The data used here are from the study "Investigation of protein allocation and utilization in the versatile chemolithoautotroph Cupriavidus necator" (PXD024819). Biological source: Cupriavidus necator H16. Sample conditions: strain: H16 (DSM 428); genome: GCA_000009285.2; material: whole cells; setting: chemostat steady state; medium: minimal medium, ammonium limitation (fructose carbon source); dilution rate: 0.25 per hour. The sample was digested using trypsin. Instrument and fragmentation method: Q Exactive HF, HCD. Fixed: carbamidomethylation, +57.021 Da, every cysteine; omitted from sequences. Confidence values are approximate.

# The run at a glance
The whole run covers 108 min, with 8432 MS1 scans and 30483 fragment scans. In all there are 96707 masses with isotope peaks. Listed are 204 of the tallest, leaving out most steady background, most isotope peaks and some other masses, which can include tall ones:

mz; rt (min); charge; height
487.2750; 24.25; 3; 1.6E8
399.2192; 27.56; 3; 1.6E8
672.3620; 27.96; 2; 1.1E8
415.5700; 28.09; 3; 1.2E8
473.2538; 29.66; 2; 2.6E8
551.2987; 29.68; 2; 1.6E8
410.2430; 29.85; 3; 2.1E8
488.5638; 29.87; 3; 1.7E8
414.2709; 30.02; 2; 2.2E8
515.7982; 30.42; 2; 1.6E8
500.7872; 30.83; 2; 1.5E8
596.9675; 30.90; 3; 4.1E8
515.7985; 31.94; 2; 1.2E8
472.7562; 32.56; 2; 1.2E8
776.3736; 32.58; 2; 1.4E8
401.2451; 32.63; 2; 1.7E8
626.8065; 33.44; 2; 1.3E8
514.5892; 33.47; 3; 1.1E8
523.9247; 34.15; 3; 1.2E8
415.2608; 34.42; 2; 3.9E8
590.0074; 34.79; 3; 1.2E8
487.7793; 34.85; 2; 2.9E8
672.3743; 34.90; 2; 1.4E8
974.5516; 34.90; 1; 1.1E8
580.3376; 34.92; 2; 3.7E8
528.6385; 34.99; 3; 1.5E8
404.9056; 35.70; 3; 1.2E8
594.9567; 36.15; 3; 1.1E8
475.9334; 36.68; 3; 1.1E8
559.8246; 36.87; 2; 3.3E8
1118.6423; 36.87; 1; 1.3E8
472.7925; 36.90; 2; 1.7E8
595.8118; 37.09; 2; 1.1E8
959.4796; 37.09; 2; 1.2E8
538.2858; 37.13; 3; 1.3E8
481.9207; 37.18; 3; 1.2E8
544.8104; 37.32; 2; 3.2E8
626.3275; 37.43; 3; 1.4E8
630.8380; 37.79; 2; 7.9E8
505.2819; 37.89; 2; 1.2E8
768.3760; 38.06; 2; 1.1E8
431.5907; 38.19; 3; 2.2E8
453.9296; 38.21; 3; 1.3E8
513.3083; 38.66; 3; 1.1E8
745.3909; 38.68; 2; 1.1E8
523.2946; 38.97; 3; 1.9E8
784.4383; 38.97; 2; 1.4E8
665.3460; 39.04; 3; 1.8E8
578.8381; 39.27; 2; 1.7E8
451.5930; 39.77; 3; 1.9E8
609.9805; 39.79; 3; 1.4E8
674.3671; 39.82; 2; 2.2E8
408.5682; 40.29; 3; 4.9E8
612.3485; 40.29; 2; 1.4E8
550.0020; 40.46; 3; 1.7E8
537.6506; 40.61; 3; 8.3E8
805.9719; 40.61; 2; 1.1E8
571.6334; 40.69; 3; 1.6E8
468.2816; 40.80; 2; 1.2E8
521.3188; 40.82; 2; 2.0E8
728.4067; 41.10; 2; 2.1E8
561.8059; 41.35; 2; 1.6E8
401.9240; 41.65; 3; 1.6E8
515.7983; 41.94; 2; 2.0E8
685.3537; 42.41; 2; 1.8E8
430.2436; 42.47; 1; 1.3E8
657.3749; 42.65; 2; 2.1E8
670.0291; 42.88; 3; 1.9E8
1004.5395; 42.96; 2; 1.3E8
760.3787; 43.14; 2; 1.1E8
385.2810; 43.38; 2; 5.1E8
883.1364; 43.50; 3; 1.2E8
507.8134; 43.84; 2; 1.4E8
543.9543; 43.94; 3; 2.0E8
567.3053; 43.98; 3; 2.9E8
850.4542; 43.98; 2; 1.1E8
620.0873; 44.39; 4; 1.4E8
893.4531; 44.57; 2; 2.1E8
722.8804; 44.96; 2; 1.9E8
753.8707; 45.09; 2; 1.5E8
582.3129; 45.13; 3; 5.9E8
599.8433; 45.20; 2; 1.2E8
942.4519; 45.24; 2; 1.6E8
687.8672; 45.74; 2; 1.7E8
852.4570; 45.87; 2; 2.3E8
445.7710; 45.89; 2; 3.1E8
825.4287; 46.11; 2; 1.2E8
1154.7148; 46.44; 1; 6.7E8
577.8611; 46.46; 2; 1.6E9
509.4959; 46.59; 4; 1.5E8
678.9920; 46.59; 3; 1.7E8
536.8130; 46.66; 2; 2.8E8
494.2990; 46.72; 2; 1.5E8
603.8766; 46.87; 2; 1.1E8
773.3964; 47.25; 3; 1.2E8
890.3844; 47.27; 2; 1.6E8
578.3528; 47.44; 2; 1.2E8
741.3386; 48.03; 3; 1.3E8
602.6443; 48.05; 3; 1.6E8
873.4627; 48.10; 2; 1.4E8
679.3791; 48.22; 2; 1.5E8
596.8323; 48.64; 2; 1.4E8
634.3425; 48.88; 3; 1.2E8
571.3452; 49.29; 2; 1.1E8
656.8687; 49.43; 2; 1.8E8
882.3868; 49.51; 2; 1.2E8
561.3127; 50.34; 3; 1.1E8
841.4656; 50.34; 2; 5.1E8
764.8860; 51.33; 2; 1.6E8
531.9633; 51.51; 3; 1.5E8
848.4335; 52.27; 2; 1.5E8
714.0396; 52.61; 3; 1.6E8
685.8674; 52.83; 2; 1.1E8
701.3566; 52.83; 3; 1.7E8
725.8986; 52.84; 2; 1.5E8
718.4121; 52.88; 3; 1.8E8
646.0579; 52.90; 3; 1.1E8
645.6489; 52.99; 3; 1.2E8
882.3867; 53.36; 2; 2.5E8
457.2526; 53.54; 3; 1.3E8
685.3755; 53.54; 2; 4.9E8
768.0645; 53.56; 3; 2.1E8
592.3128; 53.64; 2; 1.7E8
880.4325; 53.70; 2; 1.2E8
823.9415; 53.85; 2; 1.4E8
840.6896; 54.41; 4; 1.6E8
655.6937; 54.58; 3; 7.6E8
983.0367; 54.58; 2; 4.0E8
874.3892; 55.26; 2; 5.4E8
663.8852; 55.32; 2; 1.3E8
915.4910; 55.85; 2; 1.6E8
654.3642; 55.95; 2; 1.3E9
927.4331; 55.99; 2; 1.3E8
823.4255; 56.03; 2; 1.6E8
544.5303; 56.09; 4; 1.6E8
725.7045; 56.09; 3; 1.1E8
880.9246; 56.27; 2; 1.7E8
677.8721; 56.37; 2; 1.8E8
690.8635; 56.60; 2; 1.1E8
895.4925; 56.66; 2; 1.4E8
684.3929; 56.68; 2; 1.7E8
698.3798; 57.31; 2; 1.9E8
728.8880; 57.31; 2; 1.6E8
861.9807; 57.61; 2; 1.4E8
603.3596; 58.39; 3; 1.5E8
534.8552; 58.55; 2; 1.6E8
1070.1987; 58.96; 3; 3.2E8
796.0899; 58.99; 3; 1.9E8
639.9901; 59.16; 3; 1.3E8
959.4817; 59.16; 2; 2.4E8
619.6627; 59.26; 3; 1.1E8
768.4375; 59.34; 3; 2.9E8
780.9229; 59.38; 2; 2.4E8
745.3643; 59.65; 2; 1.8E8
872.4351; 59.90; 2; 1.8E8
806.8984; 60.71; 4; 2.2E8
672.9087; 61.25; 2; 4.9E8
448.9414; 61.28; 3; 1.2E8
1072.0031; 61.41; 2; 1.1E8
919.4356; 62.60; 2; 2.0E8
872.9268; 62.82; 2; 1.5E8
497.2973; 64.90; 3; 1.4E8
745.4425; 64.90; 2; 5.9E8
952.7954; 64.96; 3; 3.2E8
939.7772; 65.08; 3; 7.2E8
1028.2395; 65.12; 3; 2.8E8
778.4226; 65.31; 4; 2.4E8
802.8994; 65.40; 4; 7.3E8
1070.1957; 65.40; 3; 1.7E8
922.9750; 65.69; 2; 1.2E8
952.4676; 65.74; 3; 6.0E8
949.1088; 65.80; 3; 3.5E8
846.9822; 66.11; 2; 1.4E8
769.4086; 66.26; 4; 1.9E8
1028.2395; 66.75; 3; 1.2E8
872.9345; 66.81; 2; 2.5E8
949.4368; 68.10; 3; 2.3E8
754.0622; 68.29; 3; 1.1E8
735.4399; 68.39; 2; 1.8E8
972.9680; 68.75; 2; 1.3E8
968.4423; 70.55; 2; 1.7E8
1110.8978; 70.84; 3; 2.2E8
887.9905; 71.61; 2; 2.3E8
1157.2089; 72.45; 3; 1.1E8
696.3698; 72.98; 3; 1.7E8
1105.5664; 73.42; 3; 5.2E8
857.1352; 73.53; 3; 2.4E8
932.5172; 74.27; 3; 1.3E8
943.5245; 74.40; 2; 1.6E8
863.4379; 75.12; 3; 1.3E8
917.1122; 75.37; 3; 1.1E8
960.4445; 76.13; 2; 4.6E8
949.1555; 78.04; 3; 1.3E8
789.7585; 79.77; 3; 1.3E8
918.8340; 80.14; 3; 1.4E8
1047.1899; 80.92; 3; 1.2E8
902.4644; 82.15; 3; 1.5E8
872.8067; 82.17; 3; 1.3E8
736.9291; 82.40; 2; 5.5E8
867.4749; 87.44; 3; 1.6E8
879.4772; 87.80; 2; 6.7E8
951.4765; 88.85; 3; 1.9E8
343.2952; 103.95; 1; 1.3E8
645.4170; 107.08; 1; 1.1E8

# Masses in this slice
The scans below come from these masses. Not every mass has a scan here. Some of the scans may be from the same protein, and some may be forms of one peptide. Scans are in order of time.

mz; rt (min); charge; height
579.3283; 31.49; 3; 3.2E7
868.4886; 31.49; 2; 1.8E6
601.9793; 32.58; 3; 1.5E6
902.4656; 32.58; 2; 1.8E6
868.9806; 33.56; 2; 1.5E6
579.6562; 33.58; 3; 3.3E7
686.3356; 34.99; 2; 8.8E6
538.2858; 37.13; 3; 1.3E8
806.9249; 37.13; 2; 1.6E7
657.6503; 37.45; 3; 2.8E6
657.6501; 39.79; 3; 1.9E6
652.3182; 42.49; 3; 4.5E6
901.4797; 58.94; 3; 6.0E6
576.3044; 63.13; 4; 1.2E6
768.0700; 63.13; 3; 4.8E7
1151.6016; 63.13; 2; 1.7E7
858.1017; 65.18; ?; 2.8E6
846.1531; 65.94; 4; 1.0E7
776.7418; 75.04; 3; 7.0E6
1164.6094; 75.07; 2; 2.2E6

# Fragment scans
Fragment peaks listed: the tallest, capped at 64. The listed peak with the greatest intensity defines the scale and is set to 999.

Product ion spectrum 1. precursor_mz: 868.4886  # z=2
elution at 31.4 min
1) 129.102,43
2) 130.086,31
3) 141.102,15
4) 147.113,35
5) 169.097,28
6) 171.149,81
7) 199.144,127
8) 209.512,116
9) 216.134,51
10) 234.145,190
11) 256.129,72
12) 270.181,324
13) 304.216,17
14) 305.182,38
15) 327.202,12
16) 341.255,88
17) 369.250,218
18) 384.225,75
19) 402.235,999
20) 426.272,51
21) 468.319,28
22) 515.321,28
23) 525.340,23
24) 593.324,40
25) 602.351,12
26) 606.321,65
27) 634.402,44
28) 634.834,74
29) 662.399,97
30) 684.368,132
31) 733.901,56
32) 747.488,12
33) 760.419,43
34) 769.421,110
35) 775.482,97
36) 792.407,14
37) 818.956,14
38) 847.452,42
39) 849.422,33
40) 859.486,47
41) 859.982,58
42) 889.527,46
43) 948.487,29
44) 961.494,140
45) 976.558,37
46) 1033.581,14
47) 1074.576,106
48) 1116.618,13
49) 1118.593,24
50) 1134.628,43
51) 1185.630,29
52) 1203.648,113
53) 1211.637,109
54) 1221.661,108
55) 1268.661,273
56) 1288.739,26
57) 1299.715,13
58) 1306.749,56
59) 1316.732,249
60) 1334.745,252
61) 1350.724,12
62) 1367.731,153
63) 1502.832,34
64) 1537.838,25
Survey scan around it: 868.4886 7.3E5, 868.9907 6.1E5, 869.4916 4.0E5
Explained peaks: {"y1-H2O": 129.102, "y1-NH3": 130.086, "int. PA-CO": 141.102, "y1": 147.113, "int. PA": 169.097, "a2": 171.149, "b2": 199.144, "y2-H2O": 216.134, "y2": 234.145, "int. PAS": 256.129, "b3": 270.181, "y3": 305.182, "int. AVVG": 327.202, "a4": 341.255, "b4": 369.250, "y4-H2O": 384.225, "y4": 402.235, "b5": 468.319, "y5": 515.321, "b6": 525.340, "y6": 602.351, "y12(2+)": 606.321, "a7": 634.402, "y13(2+)": 634.834, "b7": 662.399, "y14(2+)": 684.368, "y15(2+)": 733.901, "a8": 747.488, "y8": 760.419, "y16(2+)": 769.421, "b8": 775.482, "y17(2+)": 818.956, "y9": 847.452, "prec-H2O(2+)": 859.486, "prec-NH3(2+)": 859.982, "b9": 889.527, "y10": 961.494, "b10": 976.558, "b11": 1033.581, "y11": 1074.576, "b12-H2O": 1116.618, "b12": 1134.628, "b13-H2O": 1203.648, "y12": 1211.637, "b13": 1221.661, "y13": 1268.661, "a14": 1306.749, "b14-H2O": 1316.732, "b14": 1334.745, "y14": 1367.731, "b16": 1502.832, "y16": 1537.838}
Proposed peptides:
* VVAVVGHLNSGTSIPASK (secure, 99%)
From: ABC-type transporter, periplasmic component: HAAT family (livK2, Q0K7B6)

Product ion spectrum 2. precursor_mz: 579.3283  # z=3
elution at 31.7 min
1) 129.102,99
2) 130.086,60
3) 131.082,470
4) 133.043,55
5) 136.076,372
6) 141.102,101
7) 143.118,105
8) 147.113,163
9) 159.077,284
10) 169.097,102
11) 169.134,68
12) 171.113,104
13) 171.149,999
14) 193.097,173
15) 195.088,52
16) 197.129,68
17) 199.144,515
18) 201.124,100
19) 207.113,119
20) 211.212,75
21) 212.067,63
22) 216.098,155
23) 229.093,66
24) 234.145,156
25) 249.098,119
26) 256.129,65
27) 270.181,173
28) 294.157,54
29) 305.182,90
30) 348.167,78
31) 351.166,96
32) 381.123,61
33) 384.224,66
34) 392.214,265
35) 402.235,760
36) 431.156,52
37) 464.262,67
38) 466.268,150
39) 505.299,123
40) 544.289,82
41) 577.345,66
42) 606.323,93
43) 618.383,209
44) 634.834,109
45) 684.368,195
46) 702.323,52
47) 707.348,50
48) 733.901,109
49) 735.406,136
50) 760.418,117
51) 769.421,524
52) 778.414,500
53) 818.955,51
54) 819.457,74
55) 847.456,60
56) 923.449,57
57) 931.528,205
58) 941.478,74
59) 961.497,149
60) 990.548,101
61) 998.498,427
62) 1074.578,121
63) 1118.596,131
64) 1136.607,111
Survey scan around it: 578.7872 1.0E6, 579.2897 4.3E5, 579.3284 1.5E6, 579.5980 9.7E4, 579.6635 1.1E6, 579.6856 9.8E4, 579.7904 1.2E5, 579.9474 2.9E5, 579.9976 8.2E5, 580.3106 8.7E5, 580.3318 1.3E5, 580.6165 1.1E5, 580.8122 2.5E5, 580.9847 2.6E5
Same neutral mass as scan 1, in a different charge state and at about the same time. The peaks in common include scan 1's y10, y11, y12(2+), y13(2+), y14(2+), y15(2+), y16(2+) and y17(2+).
Explained peaks: {"y1-H2O": 129.102, "y1-NH3": 130.086, "int. GT-CO": 131.082, "int. PA-CO": 141.102, "int. VA-CO": 143.118, "y1": 147.113, "int. GT": 159.077, "int. PA": 169.097, "int. VA": 171.113, "a2": 171.149, "int. GH": 195.088, "b2": 199.144, "int. SI": 201.124, "y2": 234.145, "int. PAS": 256.129, "b3": 270.181, "int. VGH": 294.157, "y3": 305.182, "y4-H2O": 384.224, "y4": 402.235, "y12(2+)": 606.323, "y13(2+)": 634.834, "y14(2+)": 684.368, "y15(2+)": 733.901, "y8": 760.418, "y16(2+)": 769.421, "y17(2+)": 818.955, "y17(2+) iso1": 819.457, "y9": 847.456, "y10": 961.497, "y11": 1074.578}
Proposed peptides:
* VVAVVGHLNSGTSIPASK (secure, 99%)
From: ABC-type transporter, periplasmic component: HAAT family (livK2, Q0K7B6)

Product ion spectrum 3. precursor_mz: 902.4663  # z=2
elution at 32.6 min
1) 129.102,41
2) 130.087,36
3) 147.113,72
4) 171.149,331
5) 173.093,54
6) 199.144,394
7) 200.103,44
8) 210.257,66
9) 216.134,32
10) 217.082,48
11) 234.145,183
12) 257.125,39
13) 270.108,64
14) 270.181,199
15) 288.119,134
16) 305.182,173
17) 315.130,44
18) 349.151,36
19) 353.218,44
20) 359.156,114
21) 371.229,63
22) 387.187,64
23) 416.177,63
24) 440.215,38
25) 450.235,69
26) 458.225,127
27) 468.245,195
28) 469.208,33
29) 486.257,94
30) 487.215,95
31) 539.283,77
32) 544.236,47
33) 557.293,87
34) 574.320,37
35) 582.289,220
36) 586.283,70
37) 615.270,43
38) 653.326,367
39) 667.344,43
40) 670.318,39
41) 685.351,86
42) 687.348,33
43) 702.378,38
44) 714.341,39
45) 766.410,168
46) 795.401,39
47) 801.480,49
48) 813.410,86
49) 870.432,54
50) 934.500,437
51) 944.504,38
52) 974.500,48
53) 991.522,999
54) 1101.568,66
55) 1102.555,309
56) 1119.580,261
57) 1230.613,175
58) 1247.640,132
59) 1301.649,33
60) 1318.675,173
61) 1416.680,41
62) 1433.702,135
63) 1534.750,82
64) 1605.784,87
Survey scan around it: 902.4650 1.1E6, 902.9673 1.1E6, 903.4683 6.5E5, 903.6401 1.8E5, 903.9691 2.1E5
Explained peaks: {"y1-H2O": 129.102, "y1-NH3": 130.087, "y1": 147.113, "a2": 171.149, "int. AT": 173.093, "b2": 199.144, "int. AQ": 200.103, "y2-H2O": 216.134, "int. TD": 217.082, "y2": 234.145, "int. QQ": 257.125, "int. ATD-H2O": 270.108, "b3": 270.181, "int. ATD": 288.119, "y3": 305.182, "int. DAQ": 315.130, "int. ANY": 349.151, "b4-H2O": 353.218, "int. ATDA": 359.156, "b4": 371.229, "int. VATD": 387.187, "int. TDAQ": 416.177, "y4-H2O": 450.235, "y4": 468.245, "b5": 486.257, "b6-H2O": 539.283, "b6": 557.293, "y5": 582.289, "y6": 653.326, "b7-H2O": 667.344, "b7": 685.351, "y7": 766.410, "b8-H2O": 795.401, "b8": 813.410, "b9": 870.432, "y9": 934.500, "y10-NH3": 974.500, "y10": 991.522, "y11-H2O": 1101.568, "y11-NH3": 1102.555, "y11": 1119.580, "y12-NH3": 1230.613, "y12": 1247.640, "y13-NH3": 1301.649, "y13": 1318.675, "y14-NH3": 1416.680, "y14": 1433.702, "y15": 1534.750, "y16": 1605.784}
Proposed peptides:
* VVATDAQQGPALANYASK (secure, 99%)
From: ABC-type transporter, periplasmic component: HAAT family (livK2, Q0K7B6)

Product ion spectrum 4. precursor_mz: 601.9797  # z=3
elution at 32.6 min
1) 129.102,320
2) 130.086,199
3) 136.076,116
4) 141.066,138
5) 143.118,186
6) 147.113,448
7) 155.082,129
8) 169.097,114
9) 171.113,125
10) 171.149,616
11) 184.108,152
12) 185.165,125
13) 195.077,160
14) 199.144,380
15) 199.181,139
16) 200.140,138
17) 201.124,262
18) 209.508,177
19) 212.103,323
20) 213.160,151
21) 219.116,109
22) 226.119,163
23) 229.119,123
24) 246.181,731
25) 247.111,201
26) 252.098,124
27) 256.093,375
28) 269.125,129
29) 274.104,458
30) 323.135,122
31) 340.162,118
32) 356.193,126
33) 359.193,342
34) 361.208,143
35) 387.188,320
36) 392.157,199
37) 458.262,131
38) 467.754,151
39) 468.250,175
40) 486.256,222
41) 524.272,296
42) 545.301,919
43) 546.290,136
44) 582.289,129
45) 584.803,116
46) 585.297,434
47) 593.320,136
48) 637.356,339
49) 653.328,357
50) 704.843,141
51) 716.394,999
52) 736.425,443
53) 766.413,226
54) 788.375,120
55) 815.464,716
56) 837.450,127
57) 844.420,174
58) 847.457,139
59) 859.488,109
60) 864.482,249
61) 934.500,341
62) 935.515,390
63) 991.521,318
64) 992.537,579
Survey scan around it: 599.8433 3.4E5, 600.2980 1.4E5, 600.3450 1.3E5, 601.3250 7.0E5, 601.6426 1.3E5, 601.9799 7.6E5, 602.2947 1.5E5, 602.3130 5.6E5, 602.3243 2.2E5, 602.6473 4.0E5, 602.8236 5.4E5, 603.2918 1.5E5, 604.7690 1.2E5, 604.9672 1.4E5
The same neutral mass as scan 3, in a different charge state and at about the same time. Recurring here: scan 3's b5, y1, y4, y5, y6, y7, y9 and y10.
Explained peaks: {"y1-H2O": 129.102, "y1-NH3": 130.086, "immonium Y": 136.076, "y1": 147.113, "a2": 171.149, "b2": 199.144, "int. GPA": 226.119, "int. VATD": 387.188, "a5": 458.262, "y9(2+)": 467.754, "y4": 468.250, "b5": 486.256, "y5": 582.289, "y6": 653.328, "y7": 766.413, "y8": 837.450, "y17-NH3(2+)": 844.420, "y9": 934.500, "y10": 991.521}
Proposed peptides:
* VVATDAQQGPALANYASK (secure, 99%)
From: ABC-type transporter, periplasmic component: HAAT family (livK2, Q0K7B6)

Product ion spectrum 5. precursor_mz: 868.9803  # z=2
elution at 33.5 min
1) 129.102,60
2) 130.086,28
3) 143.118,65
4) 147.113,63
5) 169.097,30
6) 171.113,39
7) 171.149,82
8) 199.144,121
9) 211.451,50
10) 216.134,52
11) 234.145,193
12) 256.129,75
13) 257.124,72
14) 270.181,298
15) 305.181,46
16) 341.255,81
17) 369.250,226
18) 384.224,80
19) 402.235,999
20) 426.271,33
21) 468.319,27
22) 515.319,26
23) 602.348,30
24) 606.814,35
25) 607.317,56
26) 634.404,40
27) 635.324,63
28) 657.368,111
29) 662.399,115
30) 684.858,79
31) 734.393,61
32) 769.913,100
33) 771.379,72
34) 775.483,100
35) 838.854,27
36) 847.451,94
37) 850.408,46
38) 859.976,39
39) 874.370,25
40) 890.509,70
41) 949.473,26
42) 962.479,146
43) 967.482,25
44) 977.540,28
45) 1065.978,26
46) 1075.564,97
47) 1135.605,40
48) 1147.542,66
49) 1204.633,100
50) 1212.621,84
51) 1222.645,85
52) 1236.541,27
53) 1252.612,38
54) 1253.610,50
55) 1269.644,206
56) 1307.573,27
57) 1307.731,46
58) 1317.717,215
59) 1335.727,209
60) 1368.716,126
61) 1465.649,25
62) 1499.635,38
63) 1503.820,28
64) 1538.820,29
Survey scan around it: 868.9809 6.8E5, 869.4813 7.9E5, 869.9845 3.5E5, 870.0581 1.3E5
Relative to scan 2, the neutral mass is about 0.98 Da heavier. The peaks in common include that scan's b2, b3, y1, y2, y3, y4 and y9. Shifted by that mass, divided by the ion's charge: scan 2's y10 to 962.479, y11 to 1075.564, y12(2+) to 606.814, y13(2+) to 635.324, y14(2+) to 684.858.
Explained peaks: {"y1-H2O": 129.102, "y1-NH3": 130.086, "int. VA-CO": 143.118, "y1": 147.113, "int. PA": 169.097, "int. VA": 171.113, "a2": 171.149, "b2": 199.144, "y2-H2O": 216.134, "y2": 234.145, "int. PAS": 256.129, "b3": 270.181, "y3": 305.181, "a4": 341.255, "b4": 369.250, "y4-H2O": 384.224, "y4": 402.235, "b5": 468.319, "y5": 515.319, "y6": 602.348, "y12(2+)": 606.814, "a7": 634.404, "y13(2+)": 635.324, "b7": 662.399, "y14(2+)": 684.858, "y15(2+)": 734.393, "y16(2+)": 769.913, "b8": 775.483, "y9": 847.451, "prec-H2O(2+)": 859.976, "b9": 890.509, "y10": 962.479, "b10": 977.540, "y11": 1075.564, "b12": 1135.605, "b13-H2O": 1204.633, "y12": 1212.621, "b13": 1222.645, "y13-NH3": 1252.612, "y13-NH3 iso1": 1253.610, "y13": 1269.644, "a14": 1307.731, "b14-H2O": 1317.717, "b14": 1335.727, "y14": 1368.716, "b16": 1503.820, "y16": 1538.820}
Proposed peptides:
* VVAVVGHLN[+0.9840]SGTSIPASK (secure, 99%)
From: ABC-type transporter, periplasmic component: HAAT family (livK2, Q0K7B6)

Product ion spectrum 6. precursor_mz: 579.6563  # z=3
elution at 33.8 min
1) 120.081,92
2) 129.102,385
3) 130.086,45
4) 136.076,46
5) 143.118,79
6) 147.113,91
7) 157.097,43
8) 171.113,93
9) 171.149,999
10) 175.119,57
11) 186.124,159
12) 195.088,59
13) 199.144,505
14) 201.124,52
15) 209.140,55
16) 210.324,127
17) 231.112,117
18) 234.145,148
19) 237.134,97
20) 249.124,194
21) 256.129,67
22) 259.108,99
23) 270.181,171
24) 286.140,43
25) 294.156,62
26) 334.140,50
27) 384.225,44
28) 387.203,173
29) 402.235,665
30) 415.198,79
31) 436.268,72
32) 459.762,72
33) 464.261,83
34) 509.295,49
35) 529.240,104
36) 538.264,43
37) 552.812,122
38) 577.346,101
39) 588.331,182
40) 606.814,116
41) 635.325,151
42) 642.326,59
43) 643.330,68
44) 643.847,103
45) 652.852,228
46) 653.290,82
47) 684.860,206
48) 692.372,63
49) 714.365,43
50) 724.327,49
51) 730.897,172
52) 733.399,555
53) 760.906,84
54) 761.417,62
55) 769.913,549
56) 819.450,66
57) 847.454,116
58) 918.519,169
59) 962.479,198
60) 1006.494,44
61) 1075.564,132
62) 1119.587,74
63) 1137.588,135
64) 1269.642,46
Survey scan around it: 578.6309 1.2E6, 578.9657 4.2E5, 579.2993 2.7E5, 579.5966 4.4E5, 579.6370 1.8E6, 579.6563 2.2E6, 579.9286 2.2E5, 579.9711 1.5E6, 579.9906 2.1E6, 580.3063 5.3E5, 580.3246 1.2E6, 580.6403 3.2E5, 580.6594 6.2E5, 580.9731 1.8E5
Same neutral mass as scan 5, at another charge and at about the same time. Recurring here: that scan's y9, y10, y11, y12(2+), y13, y13(2+), y14(2+) and y16(2+).
Explained peaks: {"y1-H2O": 129.102, "y1-NH3": 130.086, "int. VA-CO": 143.118, "y1": 147.113, "int. VG": 157.097, "int. VA": 171.113, "a2": 171.149, "int. GH": 195.088, "b2": 199.144, "int. SI": 201.124, "y2": 234.145, "int. PAS": 256.129, "b3": 270.181, "int. VGH": 294.156, "y4-H2O": 384.225, "y4": 402.235, "y12(2+)": 606.814, "y13(2+)": 635.325, "y14(2+)": 684.860, "y16-H2O(2+)": 760.906, "y16(2+)": 769.913, "y17(2+)": 819.450, "y9": 847.454, "y10": 962.479, "y11": 1075.564, "y13": 1269.642}
Proposed peptides:
* VVAVVGHLN[+0.9840]SGTSIPASK (secure, 98%)
From: ABC-type transporter, periplasmic component: HAAT family (livK2, Q0K7B6)

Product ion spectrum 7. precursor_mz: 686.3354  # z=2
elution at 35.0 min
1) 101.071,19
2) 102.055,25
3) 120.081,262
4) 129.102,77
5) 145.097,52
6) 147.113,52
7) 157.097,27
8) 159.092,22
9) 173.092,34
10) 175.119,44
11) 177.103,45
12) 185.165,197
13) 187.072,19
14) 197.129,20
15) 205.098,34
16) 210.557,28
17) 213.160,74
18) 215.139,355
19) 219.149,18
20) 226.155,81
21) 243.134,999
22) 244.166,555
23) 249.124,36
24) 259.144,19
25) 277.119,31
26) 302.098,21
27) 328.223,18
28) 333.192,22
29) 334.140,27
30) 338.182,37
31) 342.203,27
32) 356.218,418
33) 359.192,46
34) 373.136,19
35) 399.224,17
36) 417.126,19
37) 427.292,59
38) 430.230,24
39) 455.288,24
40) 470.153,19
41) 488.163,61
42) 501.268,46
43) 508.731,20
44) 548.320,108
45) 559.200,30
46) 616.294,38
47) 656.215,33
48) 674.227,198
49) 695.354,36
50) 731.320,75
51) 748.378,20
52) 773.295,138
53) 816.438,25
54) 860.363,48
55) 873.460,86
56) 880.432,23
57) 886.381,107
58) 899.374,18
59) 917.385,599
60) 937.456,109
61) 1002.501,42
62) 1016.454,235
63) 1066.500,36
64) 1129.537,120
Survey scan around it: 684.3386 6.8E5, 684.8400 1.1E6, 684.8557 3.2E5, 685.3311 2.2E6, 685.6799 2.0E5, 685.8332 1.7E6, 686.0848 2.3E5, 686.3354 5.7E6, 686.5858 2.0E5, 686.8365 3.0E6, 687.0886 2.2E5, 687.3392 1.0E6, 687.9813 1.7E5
Explained peaks: {"immonium E": 102.055, "y1-H2O": 129.102, "y1": 147.113, "int. VG": 157.097, "int. LV-CO": 185.165, "int. GE": 187.072, "int. LV": 213.160, "a2": 215.139, "y2-H2O": 226.155, "b2": 243.134, "y2": 244.166, "int. GED": 302.098, "a3": 328.223, "int. ELV": 342.203, "b3": 356.218, "y3": 359.192, "int. DDAA": 373.136, "int. ELVG": 399.224, "int. GEDD": 417.126, "a4": 427.292, "y4": 430.230, "b4": 455.288, "y5": 501.268, "y10(2+)": 508.731, "y6": 616.294, "y7": 731.320, "y8": 860.363, "y9-H2O": 899.374, "y9": 917.385, "y10": 1016.454, "y11": 1129.537}
Proposed peptides:
* LELVGEDDAADPK (secure, 99%)
From: ABC-type transporter, periplasmic component: HAAT family (livK2, Q0K7B6)

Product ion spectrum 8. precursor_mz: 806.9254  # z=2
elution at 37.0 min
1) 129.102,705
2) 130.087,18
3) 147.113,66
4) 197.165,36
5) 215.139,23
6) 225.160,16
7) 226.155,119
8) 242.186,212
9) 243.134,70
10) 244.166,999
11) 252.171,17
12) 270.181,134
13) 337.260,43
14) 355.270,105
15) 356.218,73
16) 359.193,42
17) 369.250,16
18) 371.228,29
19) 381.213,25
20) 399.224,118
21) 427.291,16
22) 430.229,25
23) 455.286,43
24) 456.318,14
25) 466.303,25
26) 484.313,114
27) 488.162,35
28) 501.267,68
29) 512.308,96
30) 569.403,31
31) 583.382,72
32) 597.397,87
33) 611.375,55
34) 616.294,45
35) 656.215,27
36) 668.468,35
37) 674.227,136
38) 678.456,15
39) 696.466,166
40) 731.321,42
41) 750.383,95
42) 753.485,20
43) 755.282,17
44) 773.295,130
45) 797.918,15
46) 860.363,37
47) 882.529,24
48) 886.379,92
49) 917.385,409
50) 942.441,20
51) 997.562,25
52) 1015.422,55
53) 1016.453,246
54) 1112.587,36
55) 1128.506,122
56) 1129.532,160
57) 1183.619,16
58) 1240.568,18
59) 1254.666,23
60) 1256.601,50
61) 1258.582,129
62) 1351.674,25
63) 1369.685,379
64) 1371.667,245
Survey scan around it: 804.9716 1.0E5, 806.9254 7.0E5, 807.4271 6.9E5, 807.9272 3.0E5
Compared with scan 7, this peptide measures about 241.18 Da heavier. The peaks in common include that scan's y4, y5, y6, y7, y8, y9, y10 and y11. Shifted by that mass: scan 7's b2 to 484.313 (b4 here), b3 to 597.397 (b5 here), b4 to 696.466 (b6 here).
Explained peaks: {"y1-H2O": 129.102, "y1-NH3": 130.087, "y1": 147.113, "int. LE-CO": 215.139, "b2-NH3": 225.160, "y2-H2O": 226.155, "b2": 242.186, "int. LE": 243.134, "y2": 244.166, "int. LVG": 270.181, "b3-H2O": 337.260, "b3": 355.270, "int. LEL": 356.218, "y3": 359.193, "int. KLE": 371.228, "int. ELVG": 399.224, "y4": 430.229, "int. LELV": 455.286, "a4": 456.318, "b4-H2O": 466.303, "b4": 484.313, "y5": 501.267, "a5": 569.403, "b5": 597.397, "y6": 616.294, "a6": 668.468, "b6-H2O": 678.456, "b6": 696.466, "y7": 731.321, "y14(2+)": 750.383, "b7": 753.485, "prec-H2O(2+)": 797.918, "y8": 860.363, "b8": 882.529, "y9": 917.385, "b9": 997.562, "y10": 1016.453, "b10": 1112.587, "y11": 1129.532, "b11": 1183.619, "y12-H2O": 1240.568, "b12": 1254.666, "y12": 1258.582, "b13-H2O": 1351.674, "b13": 1369.685, "y13": 1371.667}
Proposed peptides:
* IKLELVGEDDAADPK (secure, 99%)
From: ABC-type transporter, periplasmic component: HAAT family (livK2, Q0K7B6)

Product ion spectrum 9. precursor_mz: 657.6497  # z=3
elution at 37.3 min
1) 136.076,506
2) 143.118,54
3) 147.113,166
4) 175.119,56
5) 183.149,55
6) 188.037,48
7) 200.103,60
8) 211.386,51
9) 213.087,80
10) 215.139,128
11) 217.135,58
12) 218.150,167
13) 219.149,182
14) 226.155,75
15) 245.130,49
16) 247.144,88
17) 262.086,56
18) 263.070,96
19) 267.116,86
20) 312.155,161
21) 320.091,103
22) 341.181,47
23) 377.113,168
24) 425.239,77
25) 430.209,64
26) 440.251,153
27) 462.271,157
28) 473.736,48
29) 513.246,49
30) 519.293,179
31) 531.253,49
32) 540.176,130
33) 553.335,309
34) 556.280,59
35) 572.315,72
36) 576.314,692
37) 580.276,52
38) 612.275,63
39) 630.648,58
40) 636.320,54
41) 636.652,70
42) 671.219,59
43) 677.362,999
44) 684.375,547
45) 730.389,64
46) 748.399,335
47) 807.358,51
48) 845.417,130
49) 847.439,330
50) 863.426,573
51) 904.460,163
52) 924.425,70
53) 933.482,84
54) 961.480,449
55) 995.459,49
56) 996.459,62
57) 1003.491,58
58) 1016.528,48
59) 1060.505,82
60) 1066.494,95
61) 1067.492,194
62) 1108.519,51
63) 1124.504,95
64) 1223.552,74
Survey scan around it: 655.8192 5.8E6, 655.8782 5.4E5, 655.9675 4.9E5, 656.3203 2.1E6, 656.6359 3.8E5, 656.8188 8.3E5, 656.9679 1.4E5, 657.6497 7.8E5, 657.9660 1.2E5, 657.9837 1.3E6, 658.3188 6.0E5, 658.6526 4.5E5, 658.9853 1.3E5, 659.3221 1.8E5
Explained peaks: {"immonium Y": 136.076, "y1": 147.113, "int. PD": 213.087, "int. IM-CO": 217.135, "y2": 218.150, "b2": 226.155, "int. IM": 245.130, "int. GGM[+15.9949]": 262.086, "int. M[+15.9949]D": 263.070, "int. PDV": 312.155, "int. GM[+15.9949]D": 320.091, "b3": 341.181, "int. GGM[+15.9949]D": 377.113, "int. PDVI": 425.239, "b4": 440.251, "y4": 462.271, "y5": 519.293, "b5": 553.335, "int. PDVIM": 556.280, "y6": 576.314, "b11(2+)": 612.275, "prec-CH4SO(3+)": 636.320, "prec-CH4SO(3+) iso1": 636.652, "y7": 677.362, "b6": 684.375, "y8-H2O": 730.389, "y8": 748.399, "y9-H2O": 845.417, "b7": 847.439, "y9": 863.426, "b8": 904.460, "a9": 933.482, "b9": 961.480, "y11-CH4SO": 1003.491, "y12-CH4SO": 1060.505, "y11": 1067.492, "b10": 1108.519, "y12": 1124.504, "b11": 1223.552}
Proposed peptides:
* KPDVIMYGGM[+15.9949]DATGGPFAK (secure, 99%)
From: ABC-type transporter, periplasmic component: HAAT family (livK2, Q0K7B6)

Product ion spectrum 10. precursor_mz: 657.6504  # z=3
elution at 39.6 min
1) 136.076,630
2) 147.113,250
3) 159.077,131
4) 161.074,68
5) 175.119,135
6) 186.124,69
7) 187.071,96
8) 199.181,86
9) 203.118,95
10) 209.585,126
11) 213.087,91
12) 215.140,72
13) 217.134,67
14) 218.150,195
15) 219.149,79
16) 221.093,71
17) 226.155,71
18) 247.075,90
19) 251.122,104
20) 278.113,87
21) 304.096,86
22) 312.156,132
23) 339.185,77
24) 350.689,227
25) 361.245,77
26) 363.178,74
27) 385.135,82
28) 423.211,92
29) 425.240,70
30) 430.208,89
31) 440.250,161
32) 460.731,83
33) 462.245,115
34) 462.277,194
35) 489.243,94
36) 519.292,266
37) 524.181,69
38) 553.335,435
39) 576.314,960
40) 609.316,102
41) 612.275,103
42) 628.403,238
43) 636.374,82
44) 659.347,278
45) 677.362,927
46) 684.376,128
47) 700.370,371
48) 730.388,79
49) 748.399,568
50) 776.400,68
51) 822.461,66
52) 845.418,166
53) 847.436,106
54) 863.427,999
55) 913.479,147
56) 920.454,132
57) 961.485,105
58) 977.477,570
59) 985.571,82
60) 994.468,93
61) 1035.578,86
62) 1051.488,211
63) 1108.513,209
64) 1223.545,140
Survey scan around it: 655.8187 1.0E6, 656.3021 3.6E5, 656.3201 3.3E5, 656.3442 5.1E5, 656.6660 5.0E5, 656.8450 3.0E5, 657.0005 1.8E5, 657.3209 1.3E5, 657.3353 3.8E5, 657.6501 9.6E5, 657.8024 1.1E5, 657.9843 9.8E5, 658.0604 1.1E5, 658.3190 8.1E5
Same precursor as scan 9, but 2 min later. A modification may sit on another residue here, which would move the fragments between the two sites. The peaks in common include scan 9's b11, b11(2+), y1, y2, y5, y6, y7 and y8.
Explained peaks: {"immonium Y": 136.076, "y1": 147.113, "int. TG": 159.077, "int. DA": 187.071, "int. PD": 213.087, "y2": 218.150, "int. YG": 221.093, "b2": 226.155, "int. MD": 247.075, "int. YGG": 278.113, "int. GMD": 304.096, "int. PDV": 312.156, "y7(2+)": 339.185, "b6(2+)": 350.689, "b7-H2O(2+)": 423.211, "int. PDVI": 425.240, "b4": 440.250, "b8(2+)": 460.731, "b9(2+)": 489.243, "y5": 519.292, "b5": 553.335, "y6": 576.314, "b11(2+)": 612.275, "b6-CH4SO": 636.374, "y7-H2O": 659.347, "y7": 677.362, "b6": 700.370, "y8-H2O": 730.388, "y8": 748.399, "b7-H2O": 845.418, "b7": 863.427, "b9-CH4SO": 913.479, "b8": 920.454, "b9": 977.477, "y10": 994.468, "y11": 1051.488, "b10": 1108.513, "b11": 1223.545}
Proposed peptides:
* KPDVIM[+15.9949]YGGMDATGGPFAK (secure, 99%)
From: ABC-type transporter, periplasmic component: HAAT family (livK2, Q0K7B6)

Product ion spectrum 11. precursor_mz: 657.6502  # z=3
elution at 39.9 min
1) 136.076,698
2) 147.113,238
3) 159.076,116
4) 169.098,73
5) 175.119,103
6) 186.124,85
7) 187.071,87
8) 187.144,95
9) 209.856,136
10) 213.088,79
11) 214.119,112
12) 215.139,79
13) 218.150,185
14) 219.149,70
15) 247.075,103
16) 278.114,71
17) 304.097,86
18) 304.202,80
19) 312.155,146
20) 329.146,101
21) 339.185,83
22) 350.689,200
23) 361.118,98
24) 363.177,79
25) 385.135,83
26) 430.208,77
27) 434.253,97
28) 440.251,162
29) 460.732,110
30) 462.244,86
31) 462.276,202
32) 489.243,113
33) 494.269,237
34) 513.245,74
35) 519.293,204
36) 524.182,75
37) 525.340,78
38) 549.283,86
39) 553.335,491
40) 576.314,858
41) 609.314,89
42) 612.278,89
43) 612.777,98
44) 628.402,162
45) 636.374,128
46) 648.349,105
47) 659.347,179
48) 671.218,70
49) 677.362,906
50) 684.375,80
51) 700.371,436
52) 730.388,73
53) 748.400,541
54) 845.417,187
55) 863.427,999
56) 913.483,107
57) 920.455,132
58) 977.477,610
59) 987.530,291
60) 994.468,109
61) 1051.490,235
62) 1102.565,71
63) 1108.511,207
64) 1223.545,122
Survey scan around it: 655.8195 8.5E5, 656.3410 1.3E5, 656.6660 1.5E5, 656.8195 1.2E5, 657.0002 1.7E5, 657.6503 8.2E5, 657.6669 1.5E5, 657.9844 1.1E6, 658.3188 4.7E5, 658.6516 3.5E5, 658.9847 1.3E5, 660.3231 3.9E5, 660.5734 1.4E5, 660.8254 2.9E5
Same precursor as scan 10 and at about the same time. Recurring here: scan 10's y2, y5, y6, y7, y7(2+), y8, y10 and y11.
Explained peaks: {"immonium Y": 136.076, "y1": 147.113, "int. TG": 159.076, "int. DA": 187.071, "int. PD": 213.088, "y2": 218.150, "int. MD": 247.075, "int. YGG": 278.114, "int. GMD": 304.097, "int. PDV": 312.155, "y7(2+)": 339.185, "b6(2+)": 350.689, "int. GGMD": 361.118, "b4": 440.251, "b8(2+)": 460.732, "y4": 462.276, "b9(2+)": 489.243, "y5": 519.293, "a5": 525.340, "b5": 553.335, "y6": 576.314, "b11(2+)": 612.278, "b11(2+) iso1": 612.777, "b6-CH4SO": 636.374, "y7-H2O": 659.347, "y7": 677.362, "b6": 700.371, "y8-H2O": 730.388, "y8": 748.400, "b7-H2O": 845.417, "b7": 863.427, "b9-CH4SO": 913.483, "b8": 920.455, "b9": 977.477, "y10": 994.468, "y11": 1051.490, "b10": 1108.511, "b11": 1223.545}
Proposed peptides:
* KPDVIM[+15.9949]YGGMDATGGPFAK (secure, 99%)
From: ABC-type transporter, periplasmic component: HAAT family (livK2, Q0K7B6)

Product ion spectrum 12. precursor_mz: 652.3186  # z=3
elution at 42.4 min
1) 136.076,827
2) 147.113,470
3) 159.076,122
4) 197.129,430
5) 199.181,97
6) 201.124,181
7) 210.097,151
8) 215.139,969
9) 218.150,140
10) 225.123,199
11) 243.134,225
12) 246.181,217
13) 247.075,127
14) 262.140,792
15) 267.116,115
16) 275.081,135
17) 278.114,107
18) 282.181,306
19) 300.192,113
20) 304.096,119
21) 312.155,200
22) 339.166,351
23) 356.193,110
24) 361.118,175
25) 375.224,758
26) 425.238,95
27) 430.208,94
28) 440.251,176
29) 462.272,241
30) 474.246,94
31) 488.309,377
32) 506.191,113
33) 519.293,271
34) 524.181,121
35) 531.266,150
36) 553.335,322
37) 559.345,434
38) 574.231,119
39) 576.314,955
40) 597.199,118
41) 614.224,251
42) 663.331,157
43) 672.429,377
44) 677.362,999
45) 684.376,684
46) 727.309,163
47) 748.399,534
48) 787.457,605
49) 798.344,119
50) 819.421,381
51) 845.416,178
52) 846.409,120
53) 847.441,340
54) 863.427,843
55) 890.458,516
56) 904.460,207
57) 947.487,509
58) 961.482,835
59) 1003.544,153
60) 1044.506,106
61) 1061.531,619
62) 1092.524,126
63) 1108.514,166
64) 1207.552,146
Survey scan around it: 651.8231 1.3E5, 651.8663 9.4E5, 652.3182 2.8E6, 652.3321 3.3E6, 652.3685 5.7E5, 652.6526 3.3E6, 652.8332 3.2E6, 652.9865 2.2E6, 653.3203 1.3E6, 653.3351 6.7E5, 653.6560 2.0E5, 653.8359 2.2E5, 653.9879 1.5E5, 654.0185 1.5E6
Relative to scan 9, this peptide measures about 15.99 Da lighter. The peaks in common include scan 9's y1, y2, y4, y5, y6, y7, y8 and y9. Moved by the same mass: scan 9's b10 to 1092.524, b11 to 1207.552, y12 to 1108.514.
Explained peaks: {"immonium Y": 136.076, "y1": 147.113, "int. TG": 159.076, "y2-NH3": 201.124, "y2": 218.150, "int. MD": 247.075, "int. YGG": 278.114, "int. GMD": 304.096, "int. PDV": 312.155, "int. GGMD": 361.118, "int. PDVI": 425.238, "b4": 440.251, "y4": 462.272, "y5": 519.293, "b5": 553.335, "y6": 576.314, "y7": 677.362, "b6": 684.376, "y8": 748.399, "y9-H2O": 845.416, "b7": 847.441, "y9": 863.427, "b8": 904.460, "b9": 961.482, "b10": 1092.524, "y12": 1108.514, "b11": 1207.552}
Proposed peptides:
* KPDVIMYGGMDATGGPFAK (secure, 99%)
From: ABC-type transporter, periplasmic component: HAAT family (livK2, Q0K7B6)
Probable second peptide in the scan: ELNCDLAIIDK (2+), giving b2 243.134, y2 262.140, y3 375.224, y4 488.309, y5 559.345, y6 672.429, y7 787.457, y8 947.487, y9 1061.531

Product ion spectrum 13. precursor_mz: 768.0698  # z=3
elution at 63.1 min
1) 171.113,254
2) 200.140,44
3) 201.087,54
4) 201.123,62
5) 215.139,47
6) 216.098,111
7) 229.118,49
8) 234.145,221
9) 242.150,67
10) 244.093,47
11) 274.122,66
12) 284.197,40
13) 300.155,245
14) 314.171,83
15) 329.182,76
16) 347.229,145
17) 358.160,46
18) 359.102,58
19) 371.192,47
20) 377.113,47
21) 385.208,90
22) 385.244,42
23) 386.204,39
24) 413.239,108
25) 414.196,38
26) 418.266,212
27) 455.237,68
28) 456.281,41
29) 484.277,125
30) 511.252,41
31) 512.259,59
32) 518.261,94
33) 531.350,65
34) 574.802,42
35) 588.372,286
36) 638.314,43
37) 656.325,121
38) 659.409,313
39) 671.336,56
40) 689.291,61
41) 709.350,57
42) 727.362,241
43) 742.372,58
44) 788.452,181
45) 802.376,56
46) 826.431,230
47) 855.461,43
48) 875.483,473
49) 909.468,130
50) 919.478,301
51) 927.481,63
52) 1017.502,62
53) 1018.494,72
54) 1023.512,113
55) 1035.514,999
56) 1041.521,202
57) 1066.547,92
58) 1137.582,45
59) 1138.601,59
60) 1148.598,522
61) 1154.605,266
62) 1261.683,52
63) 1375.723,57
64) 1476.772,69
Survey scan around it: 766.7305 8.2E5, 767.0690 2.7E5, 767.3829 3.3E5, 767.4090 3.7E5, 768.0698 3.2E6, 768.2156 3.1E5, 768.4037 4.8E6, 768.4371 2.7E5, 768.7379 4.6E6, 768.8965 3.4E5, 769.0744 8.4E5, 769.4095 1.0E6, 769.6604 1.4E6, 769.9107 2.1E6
Explained peaks: {"b2": 171.113, "int. AE": 201.087, "y4-NH3(2+)": 201.123, "int. TN": 216.098, "y2": 234.145, "int. LAG": 242.150, "int. AGD": 244.093, "int. IC": 274.122, "b3": 300.155, "int. AEL": 314.171, "int. TNI": 329.182, "y3": 347.229, "int. CSE-H2O": 359.102, "int. ELAG": 371.192, "int. CSE": 377.113, "int. AELA": 385.208, "a4": 385.244, "int. AVTN": 386.204, "b4": 413.239, "y4": 418.266, "a5": 456.281, "b5": 484.277, "y10(2+)": 518.261, "y5": 531.350, "y11(2+)": 574.802, "y6": 588.372, "b7-H2O": 638.314, "b7": 656.325, "y7": 659.409, "b8-H2O": 709.350, "b8": 727.362, "y8": 788.452, "b9": 826.431, "y9": 875.483, "b10-H2O": 909.468, "b10": 927.481, "y10-H2O": 1017.502, "y10-NH3": 1018.494, "b11-H2O": 1023.512, "y10": 1035.514, "b11": 1041.521, "y21(2+)": 1066.547, "b12-NH3": 1137.582, "y11": 1148.598, "b12": 1154.605, "y12": 1261.683, "y13": 1375.723, "y14": 1476.772}
Proposed peptides:
* VAELAGDAVTNIICSEAGLALSK (secure, 99%)
From: ABC-type transporter, periplasmic component: HAAT family (livK2, Q0K7B6)

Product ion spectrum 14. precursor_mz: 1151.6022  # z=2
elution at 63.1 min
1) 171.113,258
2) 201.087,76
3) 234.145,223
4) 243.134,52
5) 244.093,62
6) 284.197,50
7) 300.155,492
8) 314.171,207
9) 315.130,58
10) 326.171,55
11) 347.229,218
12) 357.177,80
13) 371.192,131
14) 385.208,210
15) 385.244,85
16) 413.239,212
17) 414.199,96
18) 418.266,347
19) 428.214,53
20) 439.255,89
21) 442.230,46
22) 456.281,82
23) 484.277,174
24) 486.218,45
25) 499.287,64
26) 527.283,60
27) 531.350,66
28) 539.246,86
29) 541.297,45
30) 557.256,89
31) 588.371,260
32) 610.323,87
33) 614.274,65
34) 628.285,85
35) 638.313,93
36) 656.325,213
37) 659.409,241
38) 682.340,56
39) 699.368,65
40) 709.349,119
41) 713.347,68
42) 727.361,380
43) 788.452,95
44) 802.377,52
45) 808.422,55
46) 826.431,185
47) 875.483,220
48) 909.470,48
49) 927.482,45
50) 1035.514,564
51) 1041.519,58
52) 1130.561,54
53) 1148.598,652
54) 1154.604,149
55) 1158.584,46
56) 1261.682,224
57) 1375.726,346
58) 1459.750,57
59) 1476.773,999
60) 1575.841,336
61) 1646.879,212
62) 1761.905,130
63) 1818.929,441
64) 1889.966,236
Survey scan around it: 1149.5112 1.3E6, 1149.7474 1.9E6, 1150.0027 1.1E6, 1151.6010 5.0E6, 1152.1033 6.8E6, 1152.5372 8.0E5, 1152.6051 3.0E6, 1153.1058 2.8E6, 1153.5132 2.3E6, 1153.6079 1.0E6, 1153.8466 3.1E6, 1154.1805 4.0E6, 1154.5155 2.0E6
The same neutral mass as scan 13, at another charge and at about the same time. Shared peaks include scan 13's y7, y8, y9, y10, y11, y12, y13 and y14.
Explained peaks: {"b2": 171.113, "int. AE": 201.087, "y2": 234.145, "int. EL": 243.134, "int. AGD": 244.093, "b3": 300.155, "int. AEL": 314.171, "int. AGDA": 315.130, "y3": 347.229, "int. LAGD": 357.177, "int. ELAG": 371.192, "int. AELA": 385.208, "a4": 385.244, "b4": 413.239, "y4": 418.266, "a5": 456.281, "b5": 484.277, "y5": 531.350, "b6": 541.297, "y6": 588.371, "b7-H2O": 638.313, "b7": 656.325, "y7": 659.409, "a8": 699.368, "b8-H2O": 709.349, "b8": 727.361, "y8": 788.452, "b9-H2O": 808.422, "b9": 826.431, "y9": 875.483, "b10-H2O": 909.470, "b10": 927.482, "y10": 1035.514, "b11": 1041.519, "y11": 1148.598, "b12": 1154.604, "y12": 1261.682, "y13": 1375.726, "y14-NH3": 1459.750, "y14": 1476.773, "y15": 1575.841, "y16": 1646.879, "y17": 1761.905, "y18": 1818.929, "y19": 1889.966}
Proposed peptides:
* VAELAGDAVTNIICSEAGLALSK (secure, 99%)
From: ABC-type transporter, periplasmic component: HAAT family (livK2, Q0K7B6)

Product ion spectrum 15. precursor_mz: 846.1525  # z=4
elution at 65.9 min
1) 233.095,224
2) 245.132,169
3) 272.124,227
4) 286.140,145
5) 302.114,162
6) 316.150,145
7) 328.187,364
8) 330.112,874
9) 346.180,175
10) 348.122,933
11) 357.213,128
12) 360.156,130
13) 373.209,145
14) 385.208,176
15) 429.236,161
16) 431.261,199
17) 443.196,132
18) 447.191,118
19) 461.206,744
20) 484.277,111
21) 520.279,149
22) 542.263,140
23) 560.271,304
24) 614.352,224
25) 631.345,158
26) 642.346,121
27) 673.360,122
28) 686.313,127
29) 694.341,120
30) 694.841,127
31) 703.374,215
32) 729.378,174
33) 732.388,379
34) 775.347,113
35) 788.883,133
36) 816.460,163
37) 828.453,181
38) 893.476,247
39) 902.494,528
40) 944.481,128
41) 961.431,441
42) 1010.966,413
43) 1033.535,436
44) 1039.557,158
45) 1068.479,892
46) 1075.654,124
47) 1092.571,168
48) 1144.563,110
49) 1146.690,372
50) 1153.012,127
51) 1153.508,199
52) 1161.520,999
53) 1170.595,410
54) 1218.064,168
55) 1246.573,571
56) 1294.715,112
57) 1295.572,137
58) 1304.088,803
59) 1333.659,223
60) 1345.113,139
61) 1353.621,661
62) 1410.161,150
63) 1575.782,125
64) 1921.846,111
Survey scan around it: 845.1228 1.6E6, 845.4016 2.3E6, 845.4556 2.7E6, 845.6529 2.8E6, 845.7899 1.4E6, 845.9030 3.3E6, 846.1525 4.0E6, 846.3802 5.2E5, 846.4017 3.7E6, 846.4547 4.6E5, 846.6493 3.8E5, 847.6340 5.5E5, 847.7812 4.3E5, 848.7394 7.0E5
Explained peaks: nothing assigned
Proposed peptides: no peptide assigned

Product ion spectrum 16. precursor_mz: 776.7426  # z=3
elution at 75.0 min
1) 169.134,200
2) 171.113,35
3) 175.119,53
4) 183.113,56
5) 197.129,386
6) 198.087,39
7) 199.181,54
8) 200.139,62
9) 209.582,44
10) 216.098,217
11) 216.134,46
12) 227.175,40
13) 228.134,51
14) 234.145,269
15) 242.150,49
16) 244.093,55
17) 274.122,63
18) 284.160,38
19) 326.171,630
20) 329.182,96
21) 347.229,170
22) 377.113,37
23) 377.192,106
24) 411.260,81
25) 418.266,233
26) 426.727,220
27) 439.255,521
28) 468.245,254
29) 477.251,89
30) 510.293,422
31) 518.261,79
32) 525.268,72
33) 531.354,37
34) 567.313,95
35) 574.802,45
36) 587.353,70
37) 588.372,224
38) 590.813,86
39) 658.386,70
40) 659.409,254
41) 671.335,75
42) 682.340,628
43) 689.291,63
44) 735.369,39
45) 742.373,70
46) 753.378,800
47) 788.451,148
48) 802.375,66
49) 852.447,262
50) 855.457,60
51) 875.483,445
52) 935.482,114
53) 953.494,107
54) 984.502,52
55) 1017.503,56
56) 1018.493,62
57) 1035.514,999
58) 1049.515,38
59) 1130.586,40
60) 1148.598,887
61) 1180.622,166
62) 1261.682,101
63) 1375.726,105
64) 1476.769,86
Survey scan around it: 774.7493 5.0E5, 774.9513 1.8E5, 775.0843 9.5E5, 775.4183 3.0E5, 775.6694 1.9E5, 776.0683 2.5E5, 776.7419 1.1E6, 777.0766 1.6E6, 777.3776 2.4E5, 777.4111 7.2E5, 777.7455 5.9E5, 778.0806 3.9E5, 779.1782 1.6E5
Relative to scan 14, this peptide measures about 26.02 Da heavier. Shared peaks include scan 14's y7, y8, y9, y10, y11, y12, y13 and y14. Shifted by that mass: that scan's b2 to 197.129, b3 to 326.171, b4 to 439.255, b5 to 510.293, b6 to 567.313.
Explained peaks: {"a2": 169.134, "int. AV": 171.113, "b2": 197.129, "int. TN-H2O": 198.087, "int. II-CO": 199.181, "int. NI-CO": 200.139, "int. TN": 216.098, "y2-H2O": 216.134, "int. II": 227.175, "int. NI": 228.134, "y2": 234.145, "int. LAG": 242.150, "int. AGD": 244.093, "int. IC": 274.122, "b3": 326.171, "int. TNI": 329.182, "y3": 347.229, "int. CSE": 377.113, "a4": 411.260, "y4": 418.266, "b4": 439.255, "b5": 510.293, "y10(2+)": 518.261, "y5": 531.354, "b6": 567.313, "y11(2+)": 574.802, "y6": 588.372, "y7": 659.409, "b7": 682.340, "b8-H2O": 735.369, "b8": 753.378, "y8": 788.451, "b9": 852.447, "y9": 875.483, "b10-H2O": 935.482, "b10": 953.494, "y10-H2O": 1017.503, "y10-NH3": 1018.493, "y10": 1035.514, "y11-H2O": 1130.586, "y11": 1148.598, "b12": 1180.622, "y12": 1261.682, "y13": 1375.726, "y14": 1476.769}
Proposed peptides:
* [+26.0157]-VAELAGDAVTNIICSEAGLALSK (probable, 90%)
From: ABC-type transporter, periplasmic component: HAAT family (livK2, Q0K7B6)

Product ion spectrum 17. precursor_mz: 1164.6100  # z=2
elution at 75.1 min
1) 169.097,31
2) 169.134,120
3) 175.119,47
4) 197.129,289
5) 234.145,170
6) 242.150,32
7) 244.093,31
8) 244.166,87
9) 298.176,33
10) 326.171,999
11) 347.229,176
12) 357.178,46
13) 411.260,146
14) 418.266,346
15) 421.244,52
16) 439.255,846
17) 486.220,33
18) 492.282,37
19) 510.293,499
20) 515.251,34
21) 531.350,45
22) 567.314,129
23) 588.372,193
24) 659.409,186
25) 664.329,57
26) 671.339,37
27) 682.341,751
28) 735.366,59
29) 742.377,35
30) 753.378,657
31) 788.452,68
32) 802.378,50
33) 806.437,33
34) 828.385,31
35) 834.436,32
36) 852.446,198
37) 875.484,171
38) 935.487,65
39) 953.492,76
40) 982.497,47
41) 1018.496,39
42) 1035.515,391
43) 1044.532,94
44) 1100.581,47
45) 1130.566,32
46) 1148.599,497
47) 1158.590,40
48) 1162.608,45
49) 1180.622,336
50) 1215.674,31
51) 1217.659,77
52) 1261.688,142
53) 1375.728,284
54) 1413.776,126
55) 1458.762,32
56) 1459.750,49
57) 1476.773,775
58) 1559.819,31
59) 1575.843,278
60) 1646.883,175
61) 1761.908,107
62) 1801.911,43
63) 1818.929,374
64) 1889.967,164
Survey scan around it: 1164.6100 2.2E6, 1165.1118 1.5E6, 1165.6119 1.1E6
Same neutral mass as scan 16, in a different charge state and at about the same time. Shared peaks include that scan's y7, y8, y9, y10, y11, y12, y13 and y14.
Explained peaks: {"a2": 169.134, "b2": 197.129, "y2": 234.145, "int. LAG": 242.150, "int. AGD": 244.093, "a3": 298.176, "b3": 326.171, "y3": 347.229, "int. LAGD": 357.178, "a4": 411.260, "y4": 418.266, "b4-H2O": 421.244, "b4": 439.255, "b5-H2O": 492.282, "b5": 510.293, "y5": 531.350, "b6": 567.314, "y6": 588.372, "y7": 659.409, "b7-H2O": 664.329, "b7": 682.341, "b8-H2O": 735.366, "b8": 753.378, "y8": 788.452, "b9-H2O": 834.436, "b9": 852.446, "y9": 875.484, "b10-H2O": 935.487, "b10": 953.492, "y10-NH3": 1018.496, "y10": 1035.515, "y11": 1148.599, "b12-H2O": 1162.608, "b12": 1180.622, "y12": 1261.688, "y13": 1375.728, "y14-H2O": 1458.762, "y14-NH3": 1459.750, "y14": 1476.773, "y15": 1575.843, "y16": 1646.883, "y17": 1761.908, "y18-NH3": 1801.911, "y18": 1818.929, "y19": 1889.967}
Proposed peptides:
* [+26.0157]-VAELAGDAVTNIICSEAGLALSK (probable, 85%)
From: ABC-type transporter, periplasmic component: HAAT family (livK2, Q0K7B6)

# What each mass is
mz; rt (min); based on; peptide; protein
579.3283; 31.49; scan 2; VVAVVGHLNSGTSIPASK; livK2
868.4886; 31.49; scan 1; VVAVVGHLNSGTSIPASK; livK2
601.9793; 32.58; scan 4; VVATDAQQGPALANYASK; livK2
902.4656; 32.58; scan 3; VVATDAQQGPALANYASK; livK2
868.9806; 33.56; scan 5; VVAVVGHLN[+0.9840]SGTSIPASK; livK2
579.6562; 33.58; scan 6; VVAVVGHLN[+0.9840]SGTSIPASK; livK2
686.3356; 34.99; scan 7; LELVGEDDAADPK; livK2
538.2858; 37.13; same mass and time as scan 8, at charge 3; IKLELVGEDDAADPK; livK2
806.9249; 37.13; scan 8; IKLELVGEDDAADPK; livK2
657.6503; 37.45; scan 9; KPDVIMYGGM[+15.9949]DATGGPFAK; livK2
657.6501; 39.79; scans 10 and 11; KPDVIM[+15.9949]YGGMDATGGPFAK; livK2
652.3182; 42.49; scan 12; KPDVIMYGGMDATGGPFAK; livK2
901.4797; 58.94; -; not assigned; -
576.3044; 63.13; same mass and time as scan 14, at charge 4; VAELAGDAVTNIICSEAGLALSK; livK2
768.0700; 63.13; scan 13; VAELAGDAVTNIICSEAGLALSK; livK2
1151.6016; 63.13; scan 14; VAELAGDAVTNIICSEAGLALSK; livK2
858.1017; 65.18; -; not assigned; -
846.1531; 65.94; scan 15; not assigned; -
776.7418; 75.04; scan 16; [+26.0157]-VAELAGDAVTNIICSEAGLALSK; livK2
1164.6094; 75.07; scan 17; [+26.0157]-VAELAGDAVTNIICSEAGLALSK; livK2

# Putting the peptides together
- Scans 1, 2, 3, 4, 5, 6, 7, 8, 9, 10, 11, 12, 13, 14, 16 and 17: 6 peptides of ABC-type transporter, periplasmic component: HAAT family (livK2, Q0K7B6). These scans cover residues 92-106, 120-137, 167-184, 243-261 and 283-305 of its 400 residues.